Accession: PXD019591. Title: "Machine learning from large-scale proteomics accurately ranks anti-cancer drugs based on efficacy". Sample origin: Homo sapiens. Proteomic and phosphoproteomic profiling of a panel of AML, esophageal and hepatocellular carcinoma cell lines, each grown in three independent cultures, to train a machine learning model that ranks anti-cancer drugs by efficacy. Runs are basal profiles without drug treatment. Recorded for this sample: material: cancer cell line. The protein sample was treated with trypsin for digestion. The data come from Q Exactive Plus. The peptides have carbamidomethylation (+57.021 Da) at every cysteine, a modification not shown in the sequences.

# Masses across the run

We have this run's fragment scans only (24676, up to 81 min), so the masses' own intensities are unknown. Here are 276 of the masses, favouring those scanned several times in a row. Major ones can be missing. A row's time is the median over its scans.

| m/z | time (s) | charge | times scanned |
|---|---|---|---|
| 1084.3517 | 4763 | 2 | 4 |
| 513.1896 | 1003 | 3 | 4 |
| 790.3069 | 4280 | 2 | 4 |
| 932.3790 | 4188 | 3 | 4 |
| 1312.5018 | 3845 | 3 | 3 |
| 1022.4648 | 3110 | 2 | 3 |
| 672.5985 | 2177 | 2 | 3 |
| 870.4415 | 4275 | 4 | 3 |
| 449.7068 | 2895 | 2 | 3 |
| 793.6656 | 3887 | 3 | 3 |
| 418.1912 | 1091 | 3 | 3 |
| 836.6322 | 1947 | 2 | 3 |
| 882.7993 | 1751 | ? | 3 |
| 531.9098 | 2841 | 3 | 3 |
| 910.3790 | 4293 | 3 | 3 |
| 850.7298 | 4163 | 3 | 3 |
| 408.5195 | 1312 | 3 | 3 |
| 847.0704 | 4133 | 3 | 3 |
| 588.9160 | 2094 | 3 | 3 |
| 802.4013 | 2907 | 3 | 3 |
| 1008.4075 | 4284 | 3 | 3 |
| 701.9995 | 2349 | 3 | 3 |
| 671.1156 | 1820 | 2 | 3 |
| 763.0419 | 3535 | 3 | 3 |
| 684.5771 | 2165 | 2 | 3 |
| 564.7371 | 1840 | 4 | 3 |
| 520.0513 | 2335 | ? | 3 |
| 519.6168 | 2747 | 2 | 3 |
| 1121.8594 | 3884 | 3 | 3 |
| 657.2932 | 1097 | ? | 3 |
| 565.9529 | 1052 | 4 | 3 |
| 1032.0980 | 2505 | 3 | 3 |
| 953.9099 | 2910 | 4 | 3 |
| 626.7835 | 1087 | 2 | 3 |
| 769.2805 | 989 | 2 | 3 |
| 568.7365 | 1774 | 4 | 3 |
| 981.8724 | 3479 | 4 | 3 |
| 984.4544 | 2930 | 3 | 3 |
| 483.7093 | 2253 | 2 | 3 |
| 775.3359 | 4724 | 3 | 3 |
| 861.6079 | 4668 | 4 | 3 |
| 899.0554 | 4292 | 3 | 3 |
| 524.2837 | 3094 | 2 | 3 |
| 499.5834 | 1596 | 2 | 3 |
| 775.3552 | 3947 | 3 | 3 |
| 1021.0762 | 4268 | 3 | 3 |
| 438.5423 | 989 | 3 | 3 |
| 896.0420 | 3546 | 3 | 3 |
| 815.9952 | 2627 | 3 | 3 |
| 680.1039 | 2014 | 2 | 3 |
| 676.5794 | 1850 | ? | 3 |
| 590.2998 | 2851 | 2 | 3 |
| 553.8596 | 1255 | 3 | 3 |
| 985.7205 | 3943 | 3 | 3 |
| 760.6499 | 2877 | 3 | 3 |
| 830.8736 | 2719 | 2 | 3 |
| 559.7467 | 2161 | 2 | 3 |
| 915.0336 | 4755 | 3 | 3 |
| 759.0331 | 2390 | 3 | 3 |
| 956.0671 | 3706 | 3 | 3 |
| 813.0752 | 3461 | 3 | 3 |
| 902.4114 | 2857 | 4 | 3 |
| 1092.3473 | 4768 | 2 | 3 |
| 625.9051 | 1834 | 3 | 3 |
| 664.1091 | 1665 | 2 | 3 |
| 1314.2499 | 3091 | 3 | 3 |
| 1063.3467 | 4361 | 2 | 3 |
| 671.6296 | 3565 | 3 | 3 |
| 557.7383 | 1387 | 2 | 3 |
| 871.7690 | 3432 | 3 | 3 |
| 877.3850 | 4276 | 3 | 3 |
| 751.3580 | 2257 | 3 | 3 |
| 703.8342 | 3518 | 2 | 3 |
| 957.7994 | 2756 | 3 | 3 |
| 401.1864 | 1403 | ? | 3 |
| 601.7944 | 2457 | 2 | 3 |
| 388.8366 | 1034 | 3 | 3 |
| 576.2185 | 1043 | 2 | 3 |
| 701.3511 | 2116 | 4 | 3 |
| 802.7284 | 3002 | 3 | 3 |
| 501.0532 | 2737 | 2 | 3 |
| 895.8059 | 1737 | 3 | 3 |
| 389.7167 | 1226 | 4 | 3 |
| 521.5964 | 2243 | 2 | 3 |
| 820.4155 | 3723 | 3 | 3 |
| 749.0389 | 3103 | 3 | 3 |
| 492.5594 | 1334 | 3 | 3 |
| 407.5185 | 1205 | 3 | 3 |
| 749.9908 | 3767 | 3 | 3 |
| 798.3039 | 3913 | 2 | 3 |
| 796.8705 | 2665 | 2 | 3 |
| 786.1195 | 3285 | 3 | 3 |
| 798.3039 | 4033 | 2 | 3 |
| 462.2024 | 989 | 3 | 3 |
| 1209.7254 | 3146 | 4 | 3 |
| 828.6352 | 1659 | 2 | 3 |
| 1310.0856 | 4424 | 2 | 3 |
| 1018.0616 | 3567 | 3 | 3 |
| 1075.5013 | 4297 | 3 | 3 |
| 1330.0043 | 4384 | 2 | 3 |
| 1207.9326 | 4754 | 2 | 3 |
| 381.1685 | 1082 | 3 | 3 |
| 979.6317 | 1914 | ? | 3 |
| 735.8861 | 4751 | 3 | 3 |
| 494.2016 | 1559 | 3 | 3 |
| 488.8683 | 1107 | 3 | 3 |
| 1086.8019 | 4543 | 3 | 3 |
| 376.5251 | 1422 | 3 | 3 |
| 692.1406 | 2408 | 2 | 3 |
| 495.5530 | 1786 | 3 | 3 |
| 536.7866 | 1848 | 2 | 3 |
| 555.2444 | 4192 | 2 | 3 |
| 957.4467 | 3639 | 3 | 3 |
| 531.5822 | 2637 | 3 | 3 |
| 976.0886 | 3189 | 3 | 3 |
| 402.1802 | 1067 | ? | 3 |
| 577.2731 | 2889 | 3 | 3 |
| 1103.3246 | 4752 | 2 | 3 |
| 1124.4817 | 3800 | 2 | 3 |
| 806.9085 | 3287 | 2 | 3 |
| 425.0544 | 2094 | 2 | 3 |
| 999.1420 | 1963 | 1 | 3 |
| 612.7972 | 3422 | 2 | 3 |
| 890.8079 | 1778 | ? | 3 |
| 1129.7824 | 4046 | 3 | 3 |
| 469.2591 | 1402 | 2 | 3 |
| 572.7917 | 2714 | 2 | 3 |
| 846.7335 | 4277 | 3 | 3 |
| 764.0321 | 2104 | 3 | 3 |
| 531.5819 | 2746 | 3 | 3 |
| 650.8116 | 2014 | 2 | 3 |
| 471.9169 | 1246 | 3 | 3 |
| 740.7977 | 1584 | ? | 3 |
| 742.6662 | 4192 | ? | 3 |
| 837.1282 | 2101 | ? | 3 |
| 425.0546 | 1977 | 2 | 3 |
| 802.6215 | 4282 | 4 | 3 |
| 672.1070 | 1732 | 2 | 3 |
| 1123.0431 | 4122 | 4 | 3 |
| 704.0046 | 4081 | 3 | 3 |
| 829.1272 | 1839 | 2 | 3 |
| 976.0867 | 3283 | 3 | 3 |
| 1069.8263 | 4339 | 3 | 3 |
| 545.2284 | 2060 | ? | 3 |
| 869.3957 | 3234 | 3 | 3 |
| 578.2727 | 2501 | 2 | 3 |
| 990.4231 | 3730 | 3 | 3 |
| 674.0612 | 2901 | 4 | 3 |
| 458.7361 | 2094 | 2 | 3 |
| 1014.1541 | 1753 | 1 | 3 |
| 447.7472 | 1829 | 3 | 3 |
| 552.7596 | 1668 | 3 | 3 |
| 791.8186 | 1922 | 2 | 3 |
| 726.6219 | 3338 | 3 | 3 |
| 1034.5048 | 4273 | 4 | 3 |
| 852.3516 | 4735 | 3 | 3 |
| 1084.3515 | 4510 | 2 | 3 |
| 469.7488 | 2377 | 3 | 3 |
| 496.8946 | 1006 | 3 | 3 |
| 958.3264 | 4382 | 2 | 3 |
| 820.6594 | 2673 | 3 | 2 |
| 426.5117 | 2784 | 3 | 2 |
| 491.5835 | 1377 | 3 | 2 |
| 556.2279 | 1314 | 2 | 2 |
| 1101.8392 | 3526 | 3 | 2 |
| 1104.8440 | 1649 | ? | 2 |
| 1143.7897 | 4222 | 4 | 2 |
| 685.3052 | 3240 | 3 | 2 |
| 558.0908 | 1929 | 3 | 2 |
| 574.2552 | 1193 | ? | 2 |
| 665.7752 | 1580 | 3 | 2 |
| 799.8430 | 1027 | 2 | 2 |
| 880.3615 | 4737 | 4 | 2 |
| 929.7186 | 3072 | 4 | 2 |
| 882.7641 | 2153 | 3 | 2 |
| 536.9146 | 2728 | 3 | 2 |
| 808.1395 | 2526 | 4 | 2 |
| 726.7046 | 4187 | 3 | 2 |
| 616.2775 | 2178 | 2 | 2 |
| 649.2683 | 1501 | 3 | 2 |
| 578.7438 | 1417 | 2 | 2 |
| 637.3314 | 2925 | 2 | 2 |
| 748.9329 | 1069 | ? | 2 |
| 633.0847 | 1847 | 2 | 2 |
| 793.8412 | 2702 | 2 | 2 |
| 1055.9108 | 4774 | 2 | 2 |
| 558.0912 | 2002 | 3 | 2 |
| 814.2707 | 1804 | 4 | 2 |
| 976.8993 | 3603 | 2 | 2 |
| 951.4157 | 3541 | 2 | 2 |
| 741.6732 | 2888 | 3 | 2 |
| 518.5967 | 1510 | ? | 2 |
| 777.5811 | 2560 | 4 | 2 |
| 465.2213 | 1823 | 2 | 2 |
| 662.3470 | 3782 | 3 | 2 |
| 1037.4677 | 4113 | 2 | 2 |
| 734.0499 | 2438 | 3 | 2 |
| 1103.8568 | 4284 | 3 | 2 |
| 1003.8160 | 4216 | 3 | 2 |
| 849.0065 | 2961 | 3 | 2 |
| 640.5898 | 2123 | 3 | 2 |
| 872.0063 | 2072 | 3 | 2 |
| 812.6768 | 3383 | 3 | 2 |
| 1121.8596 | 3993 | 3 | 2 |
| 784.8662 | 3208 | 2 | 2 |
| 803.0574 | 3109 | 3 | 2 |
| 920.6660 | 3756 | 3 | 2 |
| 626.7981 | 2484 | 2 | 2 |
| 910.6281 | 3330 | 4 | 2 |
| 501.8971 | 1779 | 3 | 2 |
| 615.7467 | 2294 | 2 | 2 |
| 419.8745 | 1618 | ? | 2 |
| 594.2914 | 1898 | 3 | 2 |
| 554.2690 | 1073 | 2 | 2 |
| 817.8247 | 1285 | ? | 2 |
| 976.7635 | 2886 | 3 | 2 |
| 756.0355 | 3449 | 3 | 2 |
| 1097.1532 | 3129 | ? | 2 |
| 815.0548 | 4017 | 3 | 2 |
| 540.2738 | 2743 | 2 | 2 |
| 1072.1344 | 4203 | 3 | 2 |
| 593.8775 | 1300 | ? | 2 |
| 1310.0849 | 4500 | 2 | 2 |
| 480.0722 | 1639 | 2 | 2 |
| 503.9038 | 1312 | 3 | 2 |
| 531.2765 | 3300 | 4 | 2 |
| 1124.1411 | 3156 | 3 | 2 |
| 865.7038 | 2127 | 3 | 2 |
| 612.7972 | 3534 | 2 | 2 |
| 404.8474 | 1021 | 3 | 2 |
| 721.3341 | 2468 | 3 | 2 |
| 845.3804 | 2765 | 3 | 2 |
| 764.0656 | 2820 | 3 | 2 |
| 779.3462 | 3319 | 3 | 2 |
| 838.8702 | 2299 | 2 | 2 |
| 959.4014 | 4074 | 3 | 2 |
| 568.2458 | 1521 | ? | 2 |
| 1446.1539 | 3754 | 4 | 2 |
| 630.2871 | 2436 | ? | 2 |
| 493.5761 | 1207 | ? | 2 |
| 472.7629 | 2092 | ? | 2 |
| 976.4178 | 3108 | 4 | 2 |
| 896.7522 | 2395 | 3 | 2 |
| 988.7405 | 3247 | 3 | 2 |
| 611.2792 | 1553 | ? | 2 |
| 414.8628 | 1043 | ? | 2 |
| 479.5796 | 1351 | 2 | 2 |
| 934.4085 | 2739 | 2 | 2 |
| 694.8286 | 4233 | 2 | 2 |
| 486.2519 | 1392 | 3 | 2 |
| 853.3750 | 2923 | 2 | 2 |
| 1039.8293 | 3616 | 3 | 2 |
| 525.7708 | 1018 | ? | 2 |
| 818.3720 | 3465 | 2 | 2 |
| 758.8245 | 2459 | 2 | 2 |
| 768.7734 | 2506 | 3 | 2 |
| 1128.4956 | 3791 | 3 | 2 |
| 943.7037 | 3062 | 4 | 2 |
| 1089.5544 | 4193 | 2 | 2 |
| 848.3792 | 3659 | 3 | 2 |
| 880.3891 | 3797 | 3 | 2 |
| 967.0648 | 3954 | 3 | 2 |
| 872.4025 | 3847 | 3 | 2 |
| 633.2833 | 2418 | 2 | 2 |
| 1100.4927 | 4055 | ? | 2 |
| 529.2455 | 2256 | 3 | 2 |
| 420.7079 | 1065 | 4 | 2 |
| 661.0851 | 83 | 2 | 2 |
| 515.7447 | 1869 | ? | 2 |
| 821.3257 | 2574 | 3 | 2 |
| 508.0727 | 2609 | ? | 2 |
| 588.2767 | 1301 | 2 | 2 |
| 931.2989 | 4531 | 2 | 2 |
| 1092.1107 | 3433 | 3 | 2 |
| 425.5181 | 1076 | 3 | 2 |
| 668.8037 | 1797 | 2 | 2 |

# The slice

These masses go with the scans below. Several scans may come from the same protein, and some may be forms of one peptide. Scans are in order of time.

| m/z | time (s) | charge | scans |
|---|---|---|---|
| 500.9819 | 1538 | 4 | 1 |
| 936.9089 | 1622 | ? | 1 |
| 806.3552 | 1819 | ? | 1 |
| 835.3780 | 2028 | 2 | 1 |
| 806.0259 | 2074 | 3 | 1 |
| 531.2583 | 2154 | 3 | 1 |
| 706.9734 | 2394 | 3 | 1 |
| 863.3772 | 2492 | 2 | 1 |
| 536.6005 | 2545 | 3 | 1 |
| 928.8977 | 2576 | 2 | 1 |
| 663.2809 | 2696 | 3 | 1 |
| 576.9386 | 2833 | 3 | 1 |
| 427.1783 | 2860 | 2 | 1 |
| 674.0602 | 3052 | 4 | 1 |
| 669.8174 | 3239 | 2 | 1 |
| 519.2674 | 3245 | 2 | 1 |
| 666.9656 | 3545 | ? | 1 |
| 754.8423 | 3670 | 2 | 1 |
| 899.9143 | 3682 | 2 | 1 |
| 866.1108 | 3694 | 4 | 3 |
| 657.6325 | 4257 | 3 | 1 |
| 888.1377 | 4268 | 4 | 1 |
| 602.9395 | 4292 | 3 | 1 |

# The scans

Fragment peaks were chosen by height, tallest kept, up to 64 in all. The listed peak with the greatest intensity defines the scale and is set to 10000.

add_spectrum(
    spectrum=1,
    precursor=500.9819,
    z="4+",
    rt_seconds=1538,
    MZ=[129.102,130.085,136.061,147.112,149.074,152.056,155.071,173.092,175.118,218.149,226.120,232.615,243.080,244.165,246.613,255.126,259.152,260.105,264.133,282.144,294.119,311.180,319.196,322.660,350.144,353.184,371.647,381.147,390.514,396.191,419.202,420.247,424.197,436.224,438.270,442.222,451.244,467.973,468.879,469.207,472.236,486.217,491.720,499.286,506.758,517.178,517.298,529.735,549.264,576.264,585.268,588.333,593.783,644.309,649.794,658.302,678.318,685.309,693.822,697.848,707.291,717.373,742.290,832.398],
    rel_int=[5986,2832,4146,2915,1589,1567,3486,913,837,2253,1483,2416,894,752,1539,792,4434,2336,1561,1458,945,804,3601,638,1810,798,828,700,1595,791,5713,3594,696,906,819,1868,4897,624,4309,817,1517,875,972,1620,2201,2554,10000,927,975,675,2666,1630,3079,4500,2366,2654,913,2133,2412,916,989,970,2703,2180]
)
Fragment assignments: y1 +K = 147.112 | y2 +A = 218.149 | y3 +T = 319.196 | y4 +T = 420.247 | y5 +P = 517.298 | y5++ = 259.152 | y6 +A = 588.333 | y7 +E = 717.373 | y8 +D = 832.398 | y10++ +HQ = 549.264 | y13++ +PSL = 697.848 | b12++ = 707.291 | y1-H2O = 129.102 | y1-NH3 = 130.085 | y5-H2O = 499.286 | b5-H3PO4++ = 255.126 | b9-H3PO4++ = 472.236 | b11-H3PO4++ = 593.783 | b12-H3PO4++ = 658.302 | b13-H3PO4++ = 693.822 | internal-TA = 173.092 | internal-PSLHQD = 678.318
Peptide: KSHSS[Phospho]PSLHQDEAPTTAK
Reliability: likely, 70%
Alternative assignments: KSHS[Phospho]SPSLHQDEAPTTAK (long shot, 15%); KS[Phospho]HSSPSLHQDEAPTTAK (long shot, 10%)
From: PH and SEC7 domain-containing protein 4 (PSD4, Q8NDX1)

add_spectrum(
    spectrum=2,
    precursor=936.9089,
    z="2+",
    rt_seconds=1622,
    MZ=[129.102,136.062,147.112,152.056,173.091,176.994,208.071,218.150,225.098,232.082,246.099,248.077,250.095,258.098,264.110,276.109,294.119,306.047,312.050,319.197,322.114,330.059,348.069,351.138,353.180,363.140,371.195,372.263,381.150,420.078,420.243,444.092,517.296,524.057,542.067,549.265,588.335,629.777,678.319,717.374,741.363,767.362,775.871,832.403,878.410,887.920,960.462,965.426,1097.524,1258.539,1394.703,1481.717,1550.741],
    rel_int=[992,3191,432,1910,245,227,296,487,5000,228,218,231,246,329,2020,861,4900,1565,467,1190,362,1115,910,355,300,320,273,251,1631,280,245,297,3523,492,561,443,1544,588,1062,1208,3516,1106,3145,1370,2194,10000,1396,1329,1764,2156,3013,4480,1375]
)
Fragment assignments: y1 +K = 147.112 | y2 +A = 218.150 | y3 +T = 319.197 | y4 +T = 420.243 | y5 +P = 517.296 | y6 +A = 588.335 | y7 +E = 717.374 | y8 +D = 832.403 | y9 +Q = 960.462 | y10 +H = 1097.524 | y10++ = 549.265 | y13 +PSL = 1394.703 | y14 +S = 1481.717 | y14++ = 741.363 | b2 +SH = 225.098 | y1-H2O = 129.102 | y15-H3PO4 = 1550.741 | y15-H3PO4++ = 775.871 | b3-H3PO4 = 294.119 | b4-H3PO4 = 381.150 | b7-H3PO4 = 678.319 | b12-H3PO4 = 1258.539 | b12-H3PO4++ = 629.777 | prec-H3PO4++ = 887.920 | internal-TA = 173.091 | internal-APTT = 371.195
Peptide: SHS[Phospho]SPSLHQDEAPTTAK
Reliability: very likely, 95%
From: PH and SEC7 domain-containing protein 4 (PSD4, Q8NDX1)

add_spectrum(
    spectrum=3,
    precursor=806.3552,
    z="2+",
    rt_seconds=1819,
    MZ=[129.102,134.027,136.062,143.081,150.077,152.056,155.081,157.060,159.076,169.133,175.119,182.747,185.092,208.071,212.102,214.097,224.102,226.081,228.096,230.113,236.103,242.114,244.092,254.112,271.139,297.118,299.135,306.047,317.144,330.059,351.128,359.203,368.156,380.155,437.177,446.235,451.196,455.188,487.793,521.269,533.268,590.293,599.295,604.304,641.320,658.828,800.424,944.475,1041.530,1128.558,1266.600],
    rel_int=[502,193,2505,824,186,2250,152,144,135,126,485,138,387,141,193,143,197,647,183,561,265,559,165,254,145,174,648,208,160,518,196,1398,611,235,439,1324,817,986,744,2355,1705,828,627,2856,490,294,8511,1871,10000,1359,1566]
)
Fragment assignments: y1 +R = 175.119 | y3 +PS = 359.203 | y4 +S = 446.235 | y5 +S = 533.268 | y6 +A = 604.304 | y8 +PV = 800.424 | y10 +GS = 944.475 | y11 +P = 1041.530 | y11++ = 521.269 | y12 +S = 1128.558 | b2 +AA = 143.081 | b3 +S = 230.113 | b4 +S = 317.144 | y13-H3PO4++ = 599.295 | b3-H2O = 212.102 | b4-H2O = 299.135 | internal-PG = 155.081 | internal-AS = 159.076 | internal-SP = 185.092 | internal-SPG-H2O = 224.102 | internal-SPG = 242.114
Peptide: AASSS[Phospho]SPGSPVASSPSR
Reliability: very likely, 85%
Alternative assignments: AASSSS[Phospho]PGSPVASSPSR (long shot, 10%)
From: Golgi-specific brefeldin A-resistance guanine nucleotide exchange factor 1 (GBF1, Q92538)

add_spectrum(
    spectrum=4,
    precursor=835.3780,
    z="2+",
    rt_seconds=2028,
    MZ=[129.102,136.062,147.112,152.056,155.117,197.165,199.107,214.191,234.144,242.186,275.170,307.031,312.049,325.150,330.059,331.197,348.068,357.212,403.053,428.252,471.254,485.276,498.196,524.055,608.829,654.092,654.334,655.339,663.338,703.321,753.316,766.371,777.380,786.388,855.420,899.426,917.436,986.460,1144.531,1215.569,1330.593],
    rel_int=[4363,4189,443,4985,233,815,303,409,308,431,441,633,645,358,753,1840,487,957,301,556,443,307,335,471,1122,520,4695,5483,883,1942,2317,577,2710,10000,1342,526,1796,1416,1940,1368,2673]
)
Fragment assignments: y1 +K = 147.112 | y2 +S = 234.144 | y3 +P = 331.197 | y4 +S[Phospho] = 498.196 | y7 +PSA = 753.316 | b2 +KI = 242.186 | b3 +D = 357.212 | b4 +A = 428.252 | b9 = 917.436 | y1-H2O = 129.102 | y5-H3PO4 = 471.254 | y7-H3PO4 = 655.339 | y9-H3PO4 = 855.420 | y10-H3PO4 = 986.460 | y12-H3PO4 = 1144.531 | y13-H3PO4 = 1215.569 | y14-H3PO4 = 1330.593 | b9-H2O = 899.426 | a2 = 214.191 | prec-H3PO4++ = 786.388
Peptide: KIDAGTMAEPSAS[Phospho]PSK
Reliability: very likely, 95%
From: Uncharacterized protein C9orf40 (C9orf40, Q8IXQ3)

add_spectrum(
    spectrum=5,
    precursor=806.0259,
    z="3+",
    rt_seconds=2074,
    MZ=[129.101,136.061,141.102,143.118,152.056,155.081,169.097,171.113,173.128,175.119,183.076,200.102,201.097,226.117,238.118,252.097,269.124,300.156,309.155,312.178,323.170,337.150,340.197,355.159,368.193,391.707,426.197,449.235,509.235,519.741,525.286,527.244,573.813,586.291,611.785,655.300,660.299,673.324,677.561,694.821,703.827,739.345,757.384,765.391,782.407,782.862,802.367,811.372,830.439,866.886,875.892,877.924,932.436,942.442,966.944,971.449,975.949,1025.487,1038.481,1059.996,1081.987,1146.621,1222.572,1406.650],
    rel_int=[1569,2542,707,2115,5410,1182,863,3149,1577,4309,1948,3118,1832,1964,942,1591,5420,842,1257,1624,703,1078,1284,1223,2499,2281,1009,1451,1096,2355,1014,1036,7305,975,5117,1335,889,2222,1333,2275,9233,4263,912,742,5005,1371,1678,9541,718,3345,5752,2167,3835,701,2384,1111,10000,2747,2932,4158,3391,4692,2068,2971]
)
Fragment assignments: y1 +R = 175.119 | y2 +H = 312.178 | y3 +H = 449.235 | y4 +H = 586.291 | y5 +S = 673.324 | y8 +PMH = 1038.481 | y8++ = 519.741 | y10 +PS = 1222.572 | y10++ = 611.785 | y11++ +S = 655.300 | y12 +P = 1406.650 | y12++ = 703.827 | y13++ +A = 739.345 | y14++ +S = 782.862 | y15++ +G = 811.372 | y16++ +E = 875.892 | y17++ +L = 932.436 | y18++ +S = 975.949 | y19++ +V = 1025.487 | b2 +AQ = 200.102 | y12-H2O++ = 694.821 | y15-H2O++ = 802.367 | y18-H2O++ = 966.944 | y20-H3PO4++ = 1059.996 | b2-NH3 = 183.076 | b3-H3PO4 = 269.124 | b4-H3PO4 = 368.193 | internal-AP-CO = 141.102 | internal-AP = 169.097 | internal-LEG = 300.156
Peptide: AQS[Phospho]VSLEGSAPSPSPMHSHHHR
Reliability: near certain, 98%
From: RAS guanyl-releasing protein 2 (RASGRP2, Q7LDG7)

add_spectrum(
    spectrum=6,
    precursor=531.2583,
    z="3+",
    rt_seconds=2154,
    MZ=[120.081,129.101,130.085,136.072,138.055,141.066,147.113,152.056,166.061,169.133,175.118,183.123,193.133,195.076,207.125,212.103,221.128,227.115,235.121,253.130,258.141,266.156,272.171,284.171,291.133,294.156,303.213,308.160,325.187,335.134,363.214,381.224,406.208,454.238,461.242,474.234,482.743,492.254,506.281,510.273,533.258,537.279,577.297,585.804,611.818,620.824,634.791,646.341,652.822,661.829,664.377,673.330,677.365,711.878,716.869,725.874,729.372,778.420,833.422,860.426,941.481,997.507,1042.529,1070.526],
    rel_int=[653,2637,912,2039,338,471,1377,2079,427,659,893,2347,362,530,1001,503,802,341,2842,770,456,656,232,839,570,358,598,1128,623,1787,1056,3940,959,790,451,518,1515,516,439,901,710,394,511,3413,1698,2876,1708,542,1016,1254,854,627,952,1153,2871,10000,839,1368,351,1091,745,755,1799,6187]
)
Fragment assignments: y1 +K = 147.113 | y2 +H = 284.171 | y3 +P = 381.224 | y5 +YE = 673.330 | y8 +PLN = 997.507 | y10++ +SR = 620.824 | y11++ +L = 677.365 | y1-H2O = 129.101 | y1-NH3 = 130.085 | y3-H2O = 363.214 | y4-H2O = 492.254 | y10-H2O++ = 611.818 | y12-H3PO4++ = 711.878 | b2-H3PO4 = 141.066 | internal-PLN = 325.187
Peptide: AS[Phospho]LSRPLNYEPHK
Reliability: near certain, 98%
From: Nucleolar and spindle-associated protein 1 (NUSAP1, Q9BXS6)

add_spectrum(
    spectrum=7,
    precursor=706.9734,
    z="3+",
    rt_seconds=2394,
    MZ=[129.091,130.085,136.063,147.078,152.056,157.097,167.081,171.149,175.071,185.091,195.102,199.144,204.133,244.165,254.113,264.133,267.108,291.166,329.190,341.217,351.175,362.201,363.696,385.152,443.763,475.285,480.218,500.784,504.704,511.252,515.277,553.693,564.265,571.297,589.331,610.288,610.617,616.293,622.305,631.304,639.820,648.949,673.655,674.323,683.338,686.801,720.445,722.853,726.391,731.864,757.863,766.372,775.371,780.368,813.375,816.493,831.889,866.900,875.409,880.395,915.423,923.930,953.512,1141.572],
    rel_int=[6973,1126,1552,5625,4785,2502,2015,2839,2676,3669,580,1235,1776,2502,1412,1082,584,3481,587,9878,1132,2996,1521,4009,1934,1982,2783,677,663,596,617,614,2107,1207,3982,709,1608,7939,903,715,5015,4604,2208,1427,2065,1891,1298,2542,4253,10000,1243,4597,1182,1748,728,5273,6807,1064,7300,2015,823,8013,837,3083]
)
Fragment assignments: y2 +GK = 204.133 | y3 +S = 291.166 | y4 +A = 362.201 | y5 +L = 475.285 | y6 +N = 589.331 | y7 +H = 726.391 | y7++ = 363.696 | y9 +NI = 953.512 | y11 +GM = 1141.572 | y11++ = 571.297 | y12++ +H = 639.820 | y13++ +S = 683.338 | y14++ +P = 731.864 | y18+++ = 648.949 | b2 +SS = 175.071 | y1-NH3 = 130.085 | y12-NH3++ = 631.304 | y14-H2O++ = 722.853 | y15-H3PO4++ = 766.372 | y16-H3PO4++ = 831.889 | y17-H3PO4++ = 875.409 | y18-H3PO4++ = 923.930 | b3-H2O = 254.113 | a2 = 147.078 | prec-H3PO4+++ = 674.323 | internal-SP-CO = 157.097 | internal-SP-H2O = 167.081 | internal-SP = 185.091
Peptide: SSPSMS[Phospho]PSHGMNIHNLASGK
Reliability: very likely, 95%
From: Ran-binding protein 9 (RANBP9, Q96S59)

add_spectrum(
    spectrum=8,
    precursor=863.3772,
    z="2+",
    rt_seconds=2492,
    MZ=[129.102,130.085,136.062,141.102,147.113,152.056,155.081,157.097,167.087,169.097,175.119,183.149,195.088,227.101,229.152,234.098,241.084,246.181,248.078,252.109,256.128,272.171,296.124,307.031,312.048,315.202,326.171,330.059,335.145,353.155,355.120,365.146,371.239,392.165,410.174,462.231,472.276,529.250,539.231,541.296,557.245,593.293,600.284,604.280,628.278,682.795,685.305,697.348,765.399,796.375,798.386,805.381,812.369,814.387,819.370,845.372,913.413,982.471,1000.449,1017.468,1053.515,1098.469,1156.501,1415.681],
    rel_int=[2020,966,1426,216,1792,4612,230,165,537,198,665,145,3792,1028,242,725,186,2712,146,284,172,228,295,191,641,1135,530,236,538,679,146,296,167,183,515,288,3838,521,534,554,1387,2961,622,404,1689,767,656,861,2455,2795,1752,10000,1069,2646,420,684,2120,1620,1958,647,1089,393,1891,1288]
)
Fragment assignments: y1 +K = 147.113 | y2 +V = 246.181 | y4 +PE = 472.276 | y10 = 1098.469 | b2 +HG = 195.088 | b3 +G = 252.109 | b4 +T = 353.155 | b5 +G = 410.174 | b6 +F = 557.245 | b7 +A = 628.278 | b8 +G = 685.305 | b9 +I = 798.386 | b10 +D = 913.413 | b11 +S = 1000.449 | y1-H2O = 129.102 | y1-NH3 = 130.085 | y2-NH3 = 229.152 | y5-H3PO4 = 541.296 | b3-H2O = 234.098 | b4-H2O = 335.145 | b5-H2O = 392.165 | b6-H2O = 539.231 | b13-H3PO4 = 1156.501 | a6 = 529.250 | a7 = 600.284 | prec-H3PO4++ = 814.387 | internal-PE = 227.101 | internal-PEV = 326.171
Peptide: HGGTGFAGIDSSS[Phospho]PEVK
Reliability: very likely, 95%
From: Poly(rC)-binding protein 1 (PCBP1, Q15365)

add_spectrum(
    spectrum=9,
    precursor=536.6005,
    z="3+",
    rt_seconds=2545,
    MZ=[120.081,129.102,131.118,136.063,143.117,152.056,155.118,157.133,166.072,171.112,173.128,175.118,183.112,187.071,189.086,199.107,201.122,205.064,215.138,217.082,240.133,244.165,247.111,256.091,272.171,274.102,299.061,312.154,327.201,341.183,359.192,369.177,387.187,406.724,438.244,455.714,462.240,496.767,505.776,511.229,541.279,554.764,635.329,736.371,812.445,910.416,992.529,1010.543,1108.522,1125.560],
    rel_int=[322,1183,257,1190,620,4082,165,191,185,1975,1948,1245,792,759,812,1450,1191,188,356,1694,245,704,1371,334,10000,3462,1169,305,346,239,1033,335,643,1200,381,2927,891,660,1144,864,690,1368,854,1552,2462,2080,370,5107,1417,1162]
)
Fragment assignments: y1 +R = 175.118 | y2 +P = 272.171 | y7 = 910.416 | y7++ = 455.714 | y9 +PT = 1108.522 | y9++ = 554.764 | b2 +IS = 201.122 | b4 +EG = 387.187 | y7-H3PO4 = 812.445 | y7-H3PO4++ = 406.724 | y9-H3PO4 = 1010.543 | y9-H3PO4++ = 505.776 | b2-H2O = 183.112 | b3-H2O = 312.154 | b4-H2O = 369.177 | a2 = 173.128 | a4 = 359.192 | internal-GL-CO = 143.117 | internal-GL = 171.112 | internal-EG = 187.071 | internal-SE-CO = 189.086 | internal-PT = 199.107 | internal-SE = 217.082 | internal-SEG-H2O = 256.091 | internal-SEG = 274.102 | internal-PTK = 327.201
Peptide: ISEGLPTPTKMT[Phospho]PR
Reliability: likely, 75%
Alternative assignments: ISEGLPTPT[Phospho]KMTPR (long shot, 10%)
From: Retinoblastoma-associated protein (RB1, P06400)

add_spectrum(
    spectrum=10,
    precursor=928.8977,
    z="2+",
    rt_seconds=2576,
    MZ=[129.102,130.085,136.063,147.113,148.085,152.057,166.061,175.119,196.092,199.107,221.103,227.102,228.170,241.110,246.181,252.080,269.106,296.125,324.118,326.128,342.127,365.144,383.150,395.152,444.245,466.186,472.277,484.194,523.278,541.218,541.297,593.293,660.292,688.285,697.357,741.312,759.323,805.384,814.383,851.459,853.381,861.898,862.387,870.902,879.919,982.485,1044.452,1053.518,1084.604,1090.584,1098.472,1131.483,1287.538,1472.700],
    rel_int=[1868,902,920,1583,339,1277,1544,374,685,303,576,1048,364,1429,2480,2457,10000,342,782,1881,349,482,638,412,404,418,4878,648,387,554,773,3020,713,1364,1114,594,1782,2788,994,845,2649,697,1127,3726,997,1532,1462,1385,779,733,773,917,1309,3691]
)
Relative to scan 8, the neutral mass is about 131.04 Da heavier. Recurring here: that scan's y1, y2, y4 and y10. Moved by the same mass: that scan's b2 to 326.128 (b3 here), b3 to 383.150 (b4 here), b4 to 484.194 (b5 here), b5 to 541.218 (b6 here), b6 to 688.285 (b7 here).
Fragment assignments: y1 +K = 147.113 | y2 +V = 246.181 | y4 +PE = 472.277 | y10 = 1098.472 | b2 +MH = 269.106 | b3 +G = 326.128 | b4 +G = 383.150 | b5 +T = 484.194 | b6 +G = 541.218 | b7 +F = 688.285 | b8 +A = 759.323 | b11 +GID = 1044.452 | b12 +S = 1131.483 | y1-H2O = 129.102 | y1-NH3 = 130.085 | y2-H2O = 228.170 | y5-H3PO4 = 541.297 | y17-H3PO4++ = 814.383 | b5-H2O = 466.186 | b8-H2O = 741.312 | b14-H3PO4 = 1287.538 | a2 = 241.110 | a7 = 660.292 | internal-PE-CO = 199.107 | internal-PE = 227.102
Peptide: MHGGTGFAGIDSSS[Phospho]PEVK
Reliability: very likely, 95%
From: Poly(rC)-binding protein 1 (PCBP1, Q15365)

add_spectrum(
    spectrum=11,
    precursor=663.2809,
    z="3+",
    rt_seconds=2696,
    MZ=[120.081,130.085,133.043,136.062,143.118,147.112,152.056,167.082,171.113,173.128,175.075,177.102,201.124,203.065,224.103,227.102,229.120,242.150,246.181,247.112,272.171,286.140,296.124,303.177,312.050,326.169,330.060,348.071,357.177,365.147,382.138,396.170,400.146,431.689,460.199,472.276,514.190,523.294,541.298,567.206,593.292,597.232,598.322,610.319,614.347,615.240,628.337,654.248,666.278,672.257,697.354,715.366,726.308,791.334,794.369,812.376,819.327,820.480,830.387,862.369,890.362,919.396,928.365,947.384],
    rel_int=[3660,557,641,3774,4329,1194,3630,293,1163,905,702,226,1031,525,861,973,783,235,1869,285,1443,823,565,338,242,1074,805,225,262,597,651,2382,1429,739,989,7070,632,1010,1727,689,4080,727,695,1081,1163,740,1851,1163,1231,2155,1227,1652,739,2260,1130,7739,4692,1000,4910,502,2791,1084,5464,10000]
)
Against scan 10, the neutral mass is about 131.04 Da heavier. Shared peaks include scan 10's y1, y2 and y4. Moved by the same mass: scan 10's b2 to 400.146 (b3 here), b4 to 514.190 (b5 here), b5 to 615.240 (b6 here), b6 to 672.257 (b7 here), b7 to 819.327 (b8 here).
Fragment assignments: y1 +K = 147.112 | y2 +V = 246.181 | y4 +PE = 472.276 | y6 +SS[Phospho] = 726.308 | y8 +DS = 928.365 | b3 +MMH = 400.146 | b5 +GG = 514.190 | b6 +T = 615.240 | b7 +G = 672.257 | b8 +F = 819.327 | b9 +A = 890.362 | b10 +G = 947.384 | y1-NH3 = 130.085 | y5-H3PO4 = 541.298 | y7-H3PO4 = 715.366 | y8-H3PO4 = 830.387 | b3-H2O = 382.138 | b6-H2O = 597.232 | b7-H2O = 654.248 | b14-H2O++ = 666.278 | a8 = 791.334 | a9 = 862.369 | a10 = 919.396 | internal-GI-CO = 143.118 | internal-GI = 171.113 | internal-ID-CO = 201.124 | internal-DS = 203.065 | internal-PE = 227.102 | internal-ID = 229.120 | internal-AGI = 242.150 | internal-GID = 286.140 | internal-PEV = 326.169 | internal-AGID = 357.177 | immonium F = 120.081
Peptide: MMHGGTGFAGIDSSS[Phospho]PEVK
Reliability: very likely, 85%
Alternative assignments: MMHGGTGFAGIDSS[Phospho]SPEVK (long shot, 10%)
From: Poly(rC)-binding protein 1 (PCBP1, Q15365)

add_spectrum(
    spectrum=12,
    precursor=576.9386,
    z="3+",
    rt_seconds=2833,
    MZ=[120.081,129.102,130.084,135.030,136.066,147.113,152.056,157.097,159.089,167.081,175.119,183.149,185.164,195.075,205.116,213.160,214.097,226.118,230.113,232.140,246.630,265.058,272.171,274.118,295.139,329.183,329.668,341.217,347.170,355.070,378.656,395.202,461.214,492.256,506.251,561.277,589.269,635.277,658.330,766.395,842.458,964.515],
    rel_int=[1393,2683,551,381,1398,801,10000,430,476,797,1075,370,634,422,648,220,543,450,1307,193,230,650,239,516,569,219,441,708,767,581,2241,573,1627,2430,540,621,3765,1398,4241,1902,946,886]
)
Fragment assignments: y1 +R = 175.119 | y2 +G = 232.140 | y3 +Y = 395.202 | y4 +P = 492.256 | y4++ = 246.630 | y6++ +PS[Phospho] = 378.656 | b7 = 842.458 | y5-H3PO4 = 561.277 | y6-H3PO4 = 658.330 | y6-H3PO4++ = 329.668
Peptide: KLQLEETMPS[Phospho]PYGR
Reliability: near certain, 99%
From: DNA topoisomerase 2-beta (TOP2B, Q02880)

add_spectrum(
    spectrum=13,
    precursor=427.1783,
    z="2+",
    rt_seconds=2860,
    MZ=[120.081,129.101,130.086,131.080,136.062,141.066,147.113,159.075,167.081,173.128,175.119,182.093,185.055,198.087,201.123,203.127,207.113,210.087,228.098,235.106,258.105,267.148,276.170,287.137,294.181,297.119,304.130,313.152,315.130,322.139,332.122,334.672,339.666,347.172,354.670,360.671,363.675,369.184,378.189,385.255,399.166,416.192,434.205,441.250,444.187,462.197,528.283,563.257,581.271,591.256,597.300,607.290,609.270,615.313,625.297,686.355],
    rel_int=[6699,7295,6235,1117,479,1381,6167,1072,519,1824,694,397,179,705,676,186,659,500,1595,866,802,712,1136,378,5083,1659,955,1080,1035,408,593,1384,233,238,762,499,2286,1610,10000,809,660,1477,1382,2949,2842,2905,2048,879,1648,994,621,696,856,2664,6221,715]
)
Fragment assignments: y1 +K = 147.113 | y2 +F = 294.181 | y3 +F = 441.250 | y4 +S = 528.283 | y5 +S = 615.313 | y6 +A = 686.355 | y1-H2O = 129.101 | y1-NH3 = 130.086 | y2-H2O = 276.170 | y5-H2O = 597.300 | y6-H2O++ = 334.672 | b2-H3PO4 = 141.066 | b3-H3PO4 = 228.098 | b4-H3PO4 = 315.130 | b5-H3PO4 = 462.197 | b6-H3PO4 = 609.270 | prec-H3PO4++ = 378.189 | internal-AS = 159.075 | internal-SF-CO = 207.113 | internal-SF = 235.106 | internal-SSF-H2O = 304.130 | internal-SSF = 322.139 | immonium F = 120.081
Peptide: S[Phospho]ASSFFK
Reliability: near certain, 98%
From: 40S small subunit processome assembly factor 1 (FSAF1, Q8NDD1)

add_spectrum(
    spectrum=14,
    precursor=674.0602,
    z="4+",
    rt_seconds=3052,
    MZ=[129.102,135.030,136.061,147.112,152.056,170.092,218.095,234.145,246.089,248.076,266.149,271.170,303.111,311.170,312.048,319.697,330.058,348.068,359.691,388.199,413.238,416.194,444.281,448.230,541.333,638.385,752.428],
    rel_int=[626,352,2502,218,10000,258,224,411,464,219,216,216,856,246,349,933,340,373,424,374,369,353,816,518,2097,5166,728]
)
Fragment assignments: none made
Peptide: no reliable match

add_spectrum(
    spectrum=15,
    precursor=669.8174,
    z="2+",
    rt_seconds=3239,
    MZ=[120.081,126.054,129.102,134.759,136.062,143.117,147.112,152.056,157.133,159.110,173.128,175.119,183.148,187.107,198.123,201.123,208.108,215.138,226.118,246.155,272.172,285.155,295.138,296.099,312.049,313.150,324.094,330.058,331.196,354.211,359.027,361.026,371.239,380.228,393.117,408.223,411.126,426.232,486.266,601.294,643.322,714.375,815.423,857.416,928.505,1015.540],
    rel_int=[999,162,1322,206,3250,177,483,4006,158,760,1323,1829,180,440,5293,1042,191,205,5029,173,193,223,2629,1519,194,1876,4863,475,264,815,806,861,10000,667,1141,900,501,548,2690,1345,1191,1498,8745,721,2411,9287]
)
Fragment assignments: y1 +R = 175.119 | y3 +PV = 371.239 | y4 +D = 486.266 | y5 +D = 601.294 | y6 +I = 714.375 | y7 +T = 815.423 | y8 +I = 928.505 | y9 +S = 1015.540 | b3 +S[Phospho]GV = 324.094 | b4 +S = 411.126 | y3-NH3 = 354.211 | b3-H3PO4 = 226.118 | b4-H3PO4 = 313.150 | b4-H2O = 393.117 | b5-H3PO4 = 426.232 | a3 = 296.099 | internal-SI-CO = 173.128 | internal-VS = 187.107 | internal-SI = 201.123 | internal-IT = 215.138
Peptide: S[Phospho]GVSITIDDPVR
Reliability: near certain, 99%
From: Apoptotic chromatin condensation inducer in the nucleus (ACIN1, Q9UKV3)

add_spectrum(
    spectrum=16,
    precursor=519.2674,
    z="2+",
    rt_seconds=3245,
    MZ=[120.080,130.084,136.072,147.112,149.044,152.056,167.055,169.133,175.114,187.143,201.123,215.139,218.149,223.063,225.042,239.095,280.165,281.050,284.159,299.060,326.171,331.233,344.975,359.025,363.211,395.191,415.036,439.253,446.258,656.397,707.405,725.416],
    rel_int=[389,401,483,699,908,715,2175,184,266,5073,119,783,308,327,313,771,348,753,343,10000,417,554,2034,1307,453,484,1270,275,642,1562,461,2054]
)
Fragment assignments: y1 +K = 147.112 | y2 +A = 218.149 | y3 +L = 331.233 | y4 +D = 446.258 | y6 +PL = 656.397 | b2 +TI = 215.139 | y1-NH3 = 130.084 | y2-NH3 = 201.123 | y7-H3PO4 = 725.416 | y7-H3PO4++ = 363.211 | b3-H3PO4 = 284.159 | a2 = 187.143 | internal-PLD = 326.171 | internal-PLDL = 439.253
Peptide: TIS[Phospho]PLDLAK
Reliability: near certain, 99%
From: Poly(rC)-binding protein 1 (PCBP1, Q15365)

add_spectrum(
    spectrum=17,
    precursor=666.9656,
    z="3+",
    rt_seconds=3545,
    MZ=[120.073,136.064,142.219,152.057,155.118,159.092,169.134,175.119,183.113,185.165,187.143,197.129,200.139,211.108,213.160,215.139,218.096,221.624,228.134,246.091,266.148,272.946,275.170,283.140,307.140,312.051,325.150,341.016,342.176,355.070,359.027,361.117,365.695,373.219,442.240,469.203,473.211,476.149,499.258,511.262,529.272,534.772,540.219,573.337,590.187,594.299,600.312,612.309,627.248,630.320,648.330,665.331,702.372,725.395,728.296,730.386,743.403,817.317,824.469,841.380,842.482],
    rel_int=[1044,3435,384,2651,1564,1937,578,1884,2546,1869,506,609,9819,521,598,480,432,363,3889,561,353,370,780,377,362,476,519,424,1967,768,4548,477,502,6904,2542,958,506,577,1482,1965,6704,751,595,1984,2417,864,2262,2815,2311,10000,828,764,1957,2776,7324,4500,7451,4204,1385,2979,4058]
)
Fragment assignments: y1 +R = 175.119 | y3 +PT = 373.219 | y4 +S[Phospho] = 540.219 | y5 +S = 627.248 | y6 +T = 728.296 | y7 +L = 841.380 | b2 +NI = 228.134 | b3 +N = 342.176 | b7 = 817.317 | y4-H3PO4 = 442.240 | y4-H3PO4++ = 221.624 | y5-H3PO4 = 529.272 | y6-H3PO4 = 630.320 | y7-H3PO4 = 743.403 | y11-H3PO4++ = 600.312 | b2-NH3 = 211.108 | b3-NH3 = 325.150 | a2 = 200.139 | internal-VL-CO = 185.165 | internal-LT-CO = 187.143 | internal-LT-H2O = 197.129 | internal-VL = 213.160 | internal-LT = 215.139 | internal-NM-CO = 218.096 | internal-NM = 246.091 | internal-NMD = 361.117
Peptide: NINMDNDLEVLTSS[Phospho]PTR
Reliability: near certain, 99%
From: Ubiquitin carboxyl-terminal hydrolase 16 (USP16, Q9Y5T5)

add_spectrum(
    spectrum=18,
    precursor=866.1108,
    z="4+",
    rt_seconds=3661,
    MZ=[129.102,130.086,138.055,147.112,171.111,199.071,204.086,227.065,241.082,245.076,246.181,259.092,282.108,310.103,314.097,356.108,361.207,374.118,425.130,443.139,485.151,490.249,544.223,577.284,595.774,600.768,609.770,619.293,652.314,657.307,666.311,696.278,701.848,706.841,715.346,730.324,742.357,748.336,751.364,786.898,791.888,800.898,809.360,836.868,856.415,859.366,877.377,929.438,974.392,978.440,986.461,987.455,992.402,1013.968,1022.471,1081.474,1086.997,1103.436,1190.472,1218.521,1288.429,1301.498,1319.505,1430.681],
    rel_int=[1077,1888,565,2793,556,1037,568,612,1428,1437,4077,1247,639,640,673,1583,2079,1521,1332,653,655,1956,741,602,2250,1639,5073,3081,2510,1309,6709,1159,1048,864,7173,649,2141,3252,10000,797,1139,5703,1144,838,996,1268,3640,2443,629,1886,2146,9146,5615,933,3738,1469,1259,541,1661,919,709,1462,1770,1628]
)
Fragment assignments: none made
Peptide: unknown

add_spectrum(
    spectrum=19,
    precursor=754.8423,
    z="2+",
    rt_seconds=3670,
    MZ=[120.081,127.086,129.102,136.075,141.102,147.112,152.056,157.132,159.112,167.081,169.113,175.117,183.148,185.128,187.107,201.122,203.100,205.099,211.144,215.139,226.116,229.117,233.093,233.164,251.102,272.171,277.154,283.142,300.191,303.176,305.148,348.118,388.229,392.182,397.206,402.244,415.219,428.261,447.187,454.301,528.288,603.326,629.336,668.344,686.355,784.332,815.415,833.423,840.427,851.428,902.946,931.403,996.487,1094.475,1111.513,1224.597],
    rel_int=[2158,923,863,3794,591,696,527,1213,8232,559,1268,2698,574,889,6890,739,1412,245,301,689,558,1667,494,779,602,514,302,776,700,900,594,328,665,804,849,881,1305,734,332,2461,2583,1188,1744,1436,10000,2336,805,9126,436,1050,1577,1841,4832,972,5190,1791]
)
Fragment assignments: y1 +R = 175.117 | y2 +Q = 303.176 | y3 +V = 402.244 | y7 = 784.332 | y8 +F = 931.403 | y9 +Y = 1094.475 | b2 +SV = 187.107 | b3 +L = 300.191 | b4 +D = 415.219 | y5-H3PO4 = 528.288 | y6-H3PO4 = 629.336 | y7-H3PO4 = 686.355 | y8-H3PO4 = 833.423 | y9-H3PO4 = 996.487 | y10-H3PO4 = 1111.513 | y11-H3PO4 = 1224.597 | b4-H2O = 397.206 | a2 = 159.112 | internal-LD-CO = 201.122 | internal-LD = 229.117 | internal-LDY = 392.182 | immonium F = 120.081 | immonium Y = 136.075
Peptide: SVLDYFGTGS[Phospho]VQR
Reliability: very likely, 95%
From: Replication factor C subunit 1 (RFC1, P35251)

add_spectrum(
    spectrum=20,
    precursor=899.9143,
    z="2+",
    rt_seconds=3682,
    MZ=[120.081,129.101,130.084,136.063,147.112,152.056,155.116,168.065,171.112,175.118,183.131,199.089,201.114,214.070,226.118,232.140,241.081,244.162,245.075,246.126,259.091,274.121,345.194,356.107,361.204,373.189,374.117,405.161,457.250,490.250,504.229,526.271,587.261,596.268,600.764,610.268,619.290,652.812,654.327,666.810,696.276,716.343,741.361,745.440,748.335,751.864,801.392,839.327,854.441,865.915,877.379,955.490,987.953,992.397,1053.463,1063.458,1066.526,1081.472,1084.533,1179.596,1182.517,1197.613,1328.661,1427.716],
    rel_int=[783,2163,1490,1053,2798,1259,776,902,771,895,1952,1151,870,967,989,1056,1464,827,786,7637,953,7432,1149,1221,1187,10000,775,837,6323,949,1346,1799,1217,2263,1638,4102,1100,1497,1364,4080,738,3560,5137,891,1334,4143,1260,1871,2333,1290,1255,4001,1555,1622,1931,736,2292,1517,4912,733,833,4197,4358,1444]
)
Fragment assignments: y1 +R = 175.118 | y2 +G = 232.140 | y4 +PQ = 457.250 | y9 = 1053.463 | y10 +E = 1182.517 | b2 +CL = 274.121 | b3 +V = 373.189 | b4 +M = 504.229 | y5-H3PO4 = 526.271 | y6-H3PO4 = 654.327 | y7-H3PO4 = 741.361 | y8-H3PO4 = 854.441 | y9-H3PO4 = 955.490 | y10-H3PO4 = 1084.533 | y11-H3PO4 = 1197.613 | y12-H3PO4 = 1328.661 | y13-H3PO4 = 1427.716 | a2 = 246.126 | a3 = 345.194 | internal-PQ = 226.118
Peptide: CLVMLETLSQS[Phospho]PQGR
Reliability: near certain, 99%
From: Poly(rC)-binding protein 1 (PCBP1, Q15365)

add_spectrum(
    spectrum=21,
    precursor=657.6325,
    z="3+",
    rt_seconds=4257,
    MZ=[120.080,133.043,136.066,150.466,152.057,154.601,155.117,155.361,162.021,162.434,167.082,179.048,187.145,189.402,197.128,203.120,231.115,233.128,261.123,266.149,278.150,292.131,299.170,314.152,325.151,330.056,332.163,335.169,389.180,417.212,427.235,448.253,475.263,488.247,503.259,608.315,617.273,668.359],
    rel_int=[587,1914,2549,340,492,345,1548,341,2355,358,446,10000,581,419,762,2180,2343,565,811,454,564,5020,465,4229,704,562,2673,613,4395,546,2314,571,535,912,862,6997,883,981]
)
Fragment assignments: y1 +C = 179.048 | y2 +I = 292.131 | y4 +PV = 488.247 | b2 +VM = 231.115 | b3 +T = 332.163 | b3-H2O = 314.152 | b4-H2O = 427.235 | a2 = 203.120 | internal-PV = 197.128 | internal-PY-CO = 233.128 | internal-PY = 261.123 | internal-PYQ = 389.180 | internal-PYQPM = 617.273 | immonium C(cam) = 133.043
Peptide: VMTIPYQPMPASS[Phospho]PVIC
Reliability: likely, 70%
Alternative assignments: VMTIPYQPMPAS[Phospho]SPVIC (long shot, 15%)
From: Poly(rC)-binding protein 1 (PCBP1, Q15365)

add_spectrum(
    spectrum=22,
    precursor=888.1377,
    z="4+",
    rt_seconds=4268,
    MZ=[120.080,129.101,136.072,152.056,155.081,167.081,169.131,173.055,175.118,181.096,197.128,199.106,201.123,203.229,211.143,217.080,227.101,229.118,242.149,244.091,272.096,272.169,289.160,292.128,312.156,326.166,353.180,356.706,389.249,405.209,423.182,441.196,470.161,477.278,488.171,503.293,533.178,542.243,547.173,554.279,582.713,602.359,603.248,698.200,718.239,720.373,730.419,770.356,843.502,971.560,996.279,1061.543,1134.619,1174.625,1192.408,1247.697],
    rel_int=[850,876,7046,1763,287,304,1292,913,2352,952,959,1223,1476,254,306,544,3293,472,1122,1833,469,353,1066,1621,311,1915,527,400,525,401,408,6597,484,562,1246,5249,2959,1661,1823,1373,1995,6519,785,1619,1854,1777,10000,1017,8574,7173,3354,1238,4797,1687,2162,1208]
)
Fragment assignments: y1 +R = 175.118 | y3 +TL = 389.249 | y4 +N = 503.293 | y5 +V = 602.359 | y6 +Q = 730.419 | y7 +L = 843.502 | y8 +Q = 971.560 | y9 +Y = 1134.619 | y10 +L = 1247.697 | b6 = 698.200 | y6-H2O++ = 356.706 | y8-H2O++ = 477.278 | b11-H3PO4++ = 547.173 | b12-H3PO4 = 1192.408 | internal-PV-CO = 169.131 | internal-DG = 173.055 | internal-TP-H2O = 181.096 | internal-PV = 197.128 | internal-TP = 199.106 | internal-DI-CO = 201.123 | internal-DT = 217.080 | internal-PE = 227.101 | internal-DI = 229.118 | internal-QL = 242.149 | internal-QD = 244.091 | internal-YQ = 292.128 | internal-LYQ = 405.209 | internal-PEVD = 441.196 | internal-PEVDL = 554.279
Peptide: KGS[Phospho]DDDGGDS[Phospho]PVQDIDTPEVDLYQLQVNTLR
Reliability: very likely, 90%
From: Histone deacetylase complex subunit SAP30 (SAP30, O75446)

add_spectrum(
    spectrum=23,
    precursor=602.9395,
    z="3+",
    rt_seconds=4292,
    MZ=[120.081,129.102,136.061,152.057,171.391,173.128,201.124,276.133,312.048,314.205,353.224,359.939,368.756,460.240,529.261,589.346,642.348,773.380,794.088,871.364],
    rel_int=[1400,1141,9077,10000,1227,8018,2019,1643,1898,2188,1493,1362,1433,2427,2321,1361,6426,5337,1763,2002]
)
Fragment assignments: y4 = 460.240 | y7 +MIS[Phospho] = 871.364 | b2 +SL = 201.124 | b3 +L = 314.205 | y1-H2O = 129.102 | y5-H3PO4 = 529.261 | y6-H3PO4 = 642.348 | y7-H3PO4 = 773.380 | a2 = 173.128 | internal-FGA = 276.133 | immonium F = 120.081
Peptide: SLLFGAMSEMIS[Phospho]PSEK
Reliability: very likely, 90%
From: Treslin (TICRR, Q7Z2Z1)

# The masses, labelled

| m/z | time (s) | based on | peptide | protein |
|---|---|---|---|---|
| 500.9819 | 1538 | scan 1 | KSHSS[Phospho]PSLHQDEAPTTAK (site uncertain) | PSD4 |
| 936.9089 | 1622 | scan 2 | SHS[Phospho]SPSLHQDEAPTTAK | PSD4 |
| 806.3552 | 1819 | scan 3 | AASSS[Phospho]SPGSPVASSPSR (site uncertain) | GBF1 |
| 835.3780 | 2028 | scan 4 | KIDAGTMAEPSAS[Phospho]PSK | C9orf40 |
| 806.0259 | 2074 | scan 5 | AQS[Phospho]VSLEGSAPSPSPMHSHHHR | RASGRP2 |
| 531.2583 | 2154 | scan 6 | AS[Phospho]LSRPLNYEPHK | NUSAP1 |
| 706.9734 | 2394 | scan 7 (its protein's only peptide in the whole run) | SSPSMS[Phospho]PSHGMNIHNLASGK | RANBP9 (rests on one peptide) |
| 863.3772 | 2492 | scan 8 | HGGTGFAGIDSSS[Phospho]PEVK | PCBP1 |
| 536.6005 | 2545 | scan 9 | ISEGLPTPTKMT[Phospho]PR (site uncertain) | RB1 |
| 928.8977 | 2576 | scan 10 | MHGGTGFAGIDSSS[Phospho]PEVK | PCBP1 |
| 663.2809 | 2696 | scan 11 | MMHGGTGFAGIDSSS[Phospho]PEVK (site uncertain) | PCBP1 |
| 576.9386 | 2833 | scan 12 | KLQLEETMPS[Phospho]PYGR | TOP2B |
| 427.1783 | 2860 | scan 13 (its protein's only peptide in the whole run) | S[Phospho]ASSFFK | FSAF1 (rests on one peptide) |
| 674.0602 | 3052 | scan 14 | unknown | - |
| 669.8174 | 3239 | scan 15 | S[Phospho]GVSITIDDPVR | ACIN1 |
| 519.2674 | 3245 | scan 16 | TIS[Phospho]PLDLAK | PCBP1 |
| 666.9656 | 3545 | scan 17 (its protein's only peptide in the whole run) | NINMDNDLEVLTSS[Phospho]PTR | USP16 (rests on one peptide) |
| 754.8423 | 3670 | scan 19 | SVLDYFGTGS[Phospho]VQR | RFC1 |
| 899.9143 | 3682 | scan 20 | CLVMLETLSQS[Phospho]PQGR | PCBP1 |
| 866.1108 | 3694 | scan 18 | unknown | - |
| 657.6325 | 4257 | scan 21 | VMTIPYQPMPASS[Phospho]PVIC (site uncertain) | PCBP1 |
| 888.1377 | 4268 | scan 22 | KGS[Phospho]DDDGGDS[Phospho]PVQDIDTPEVDLYQLQVNTLR | SAP30 |
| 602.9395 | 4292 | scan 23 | SLLFGAMSEMIS[Phospho]PSEK | TICRR |

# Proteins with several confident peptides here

- Scans 1 and 2: 2 peptides of PH and SEC7 domain-containing protein 4 (PSD4, Q8NDX1). These scans cover residues 1016-1033 of its 1056 residues.
- Scans 8, 10, 11, 16, 20 and 21: 6 peptides of Poly(rC)-binding protein 1 (PCBP1, Q15365). These scans cover residues 163-194, 229-237 and 250-268 of its 356 residues.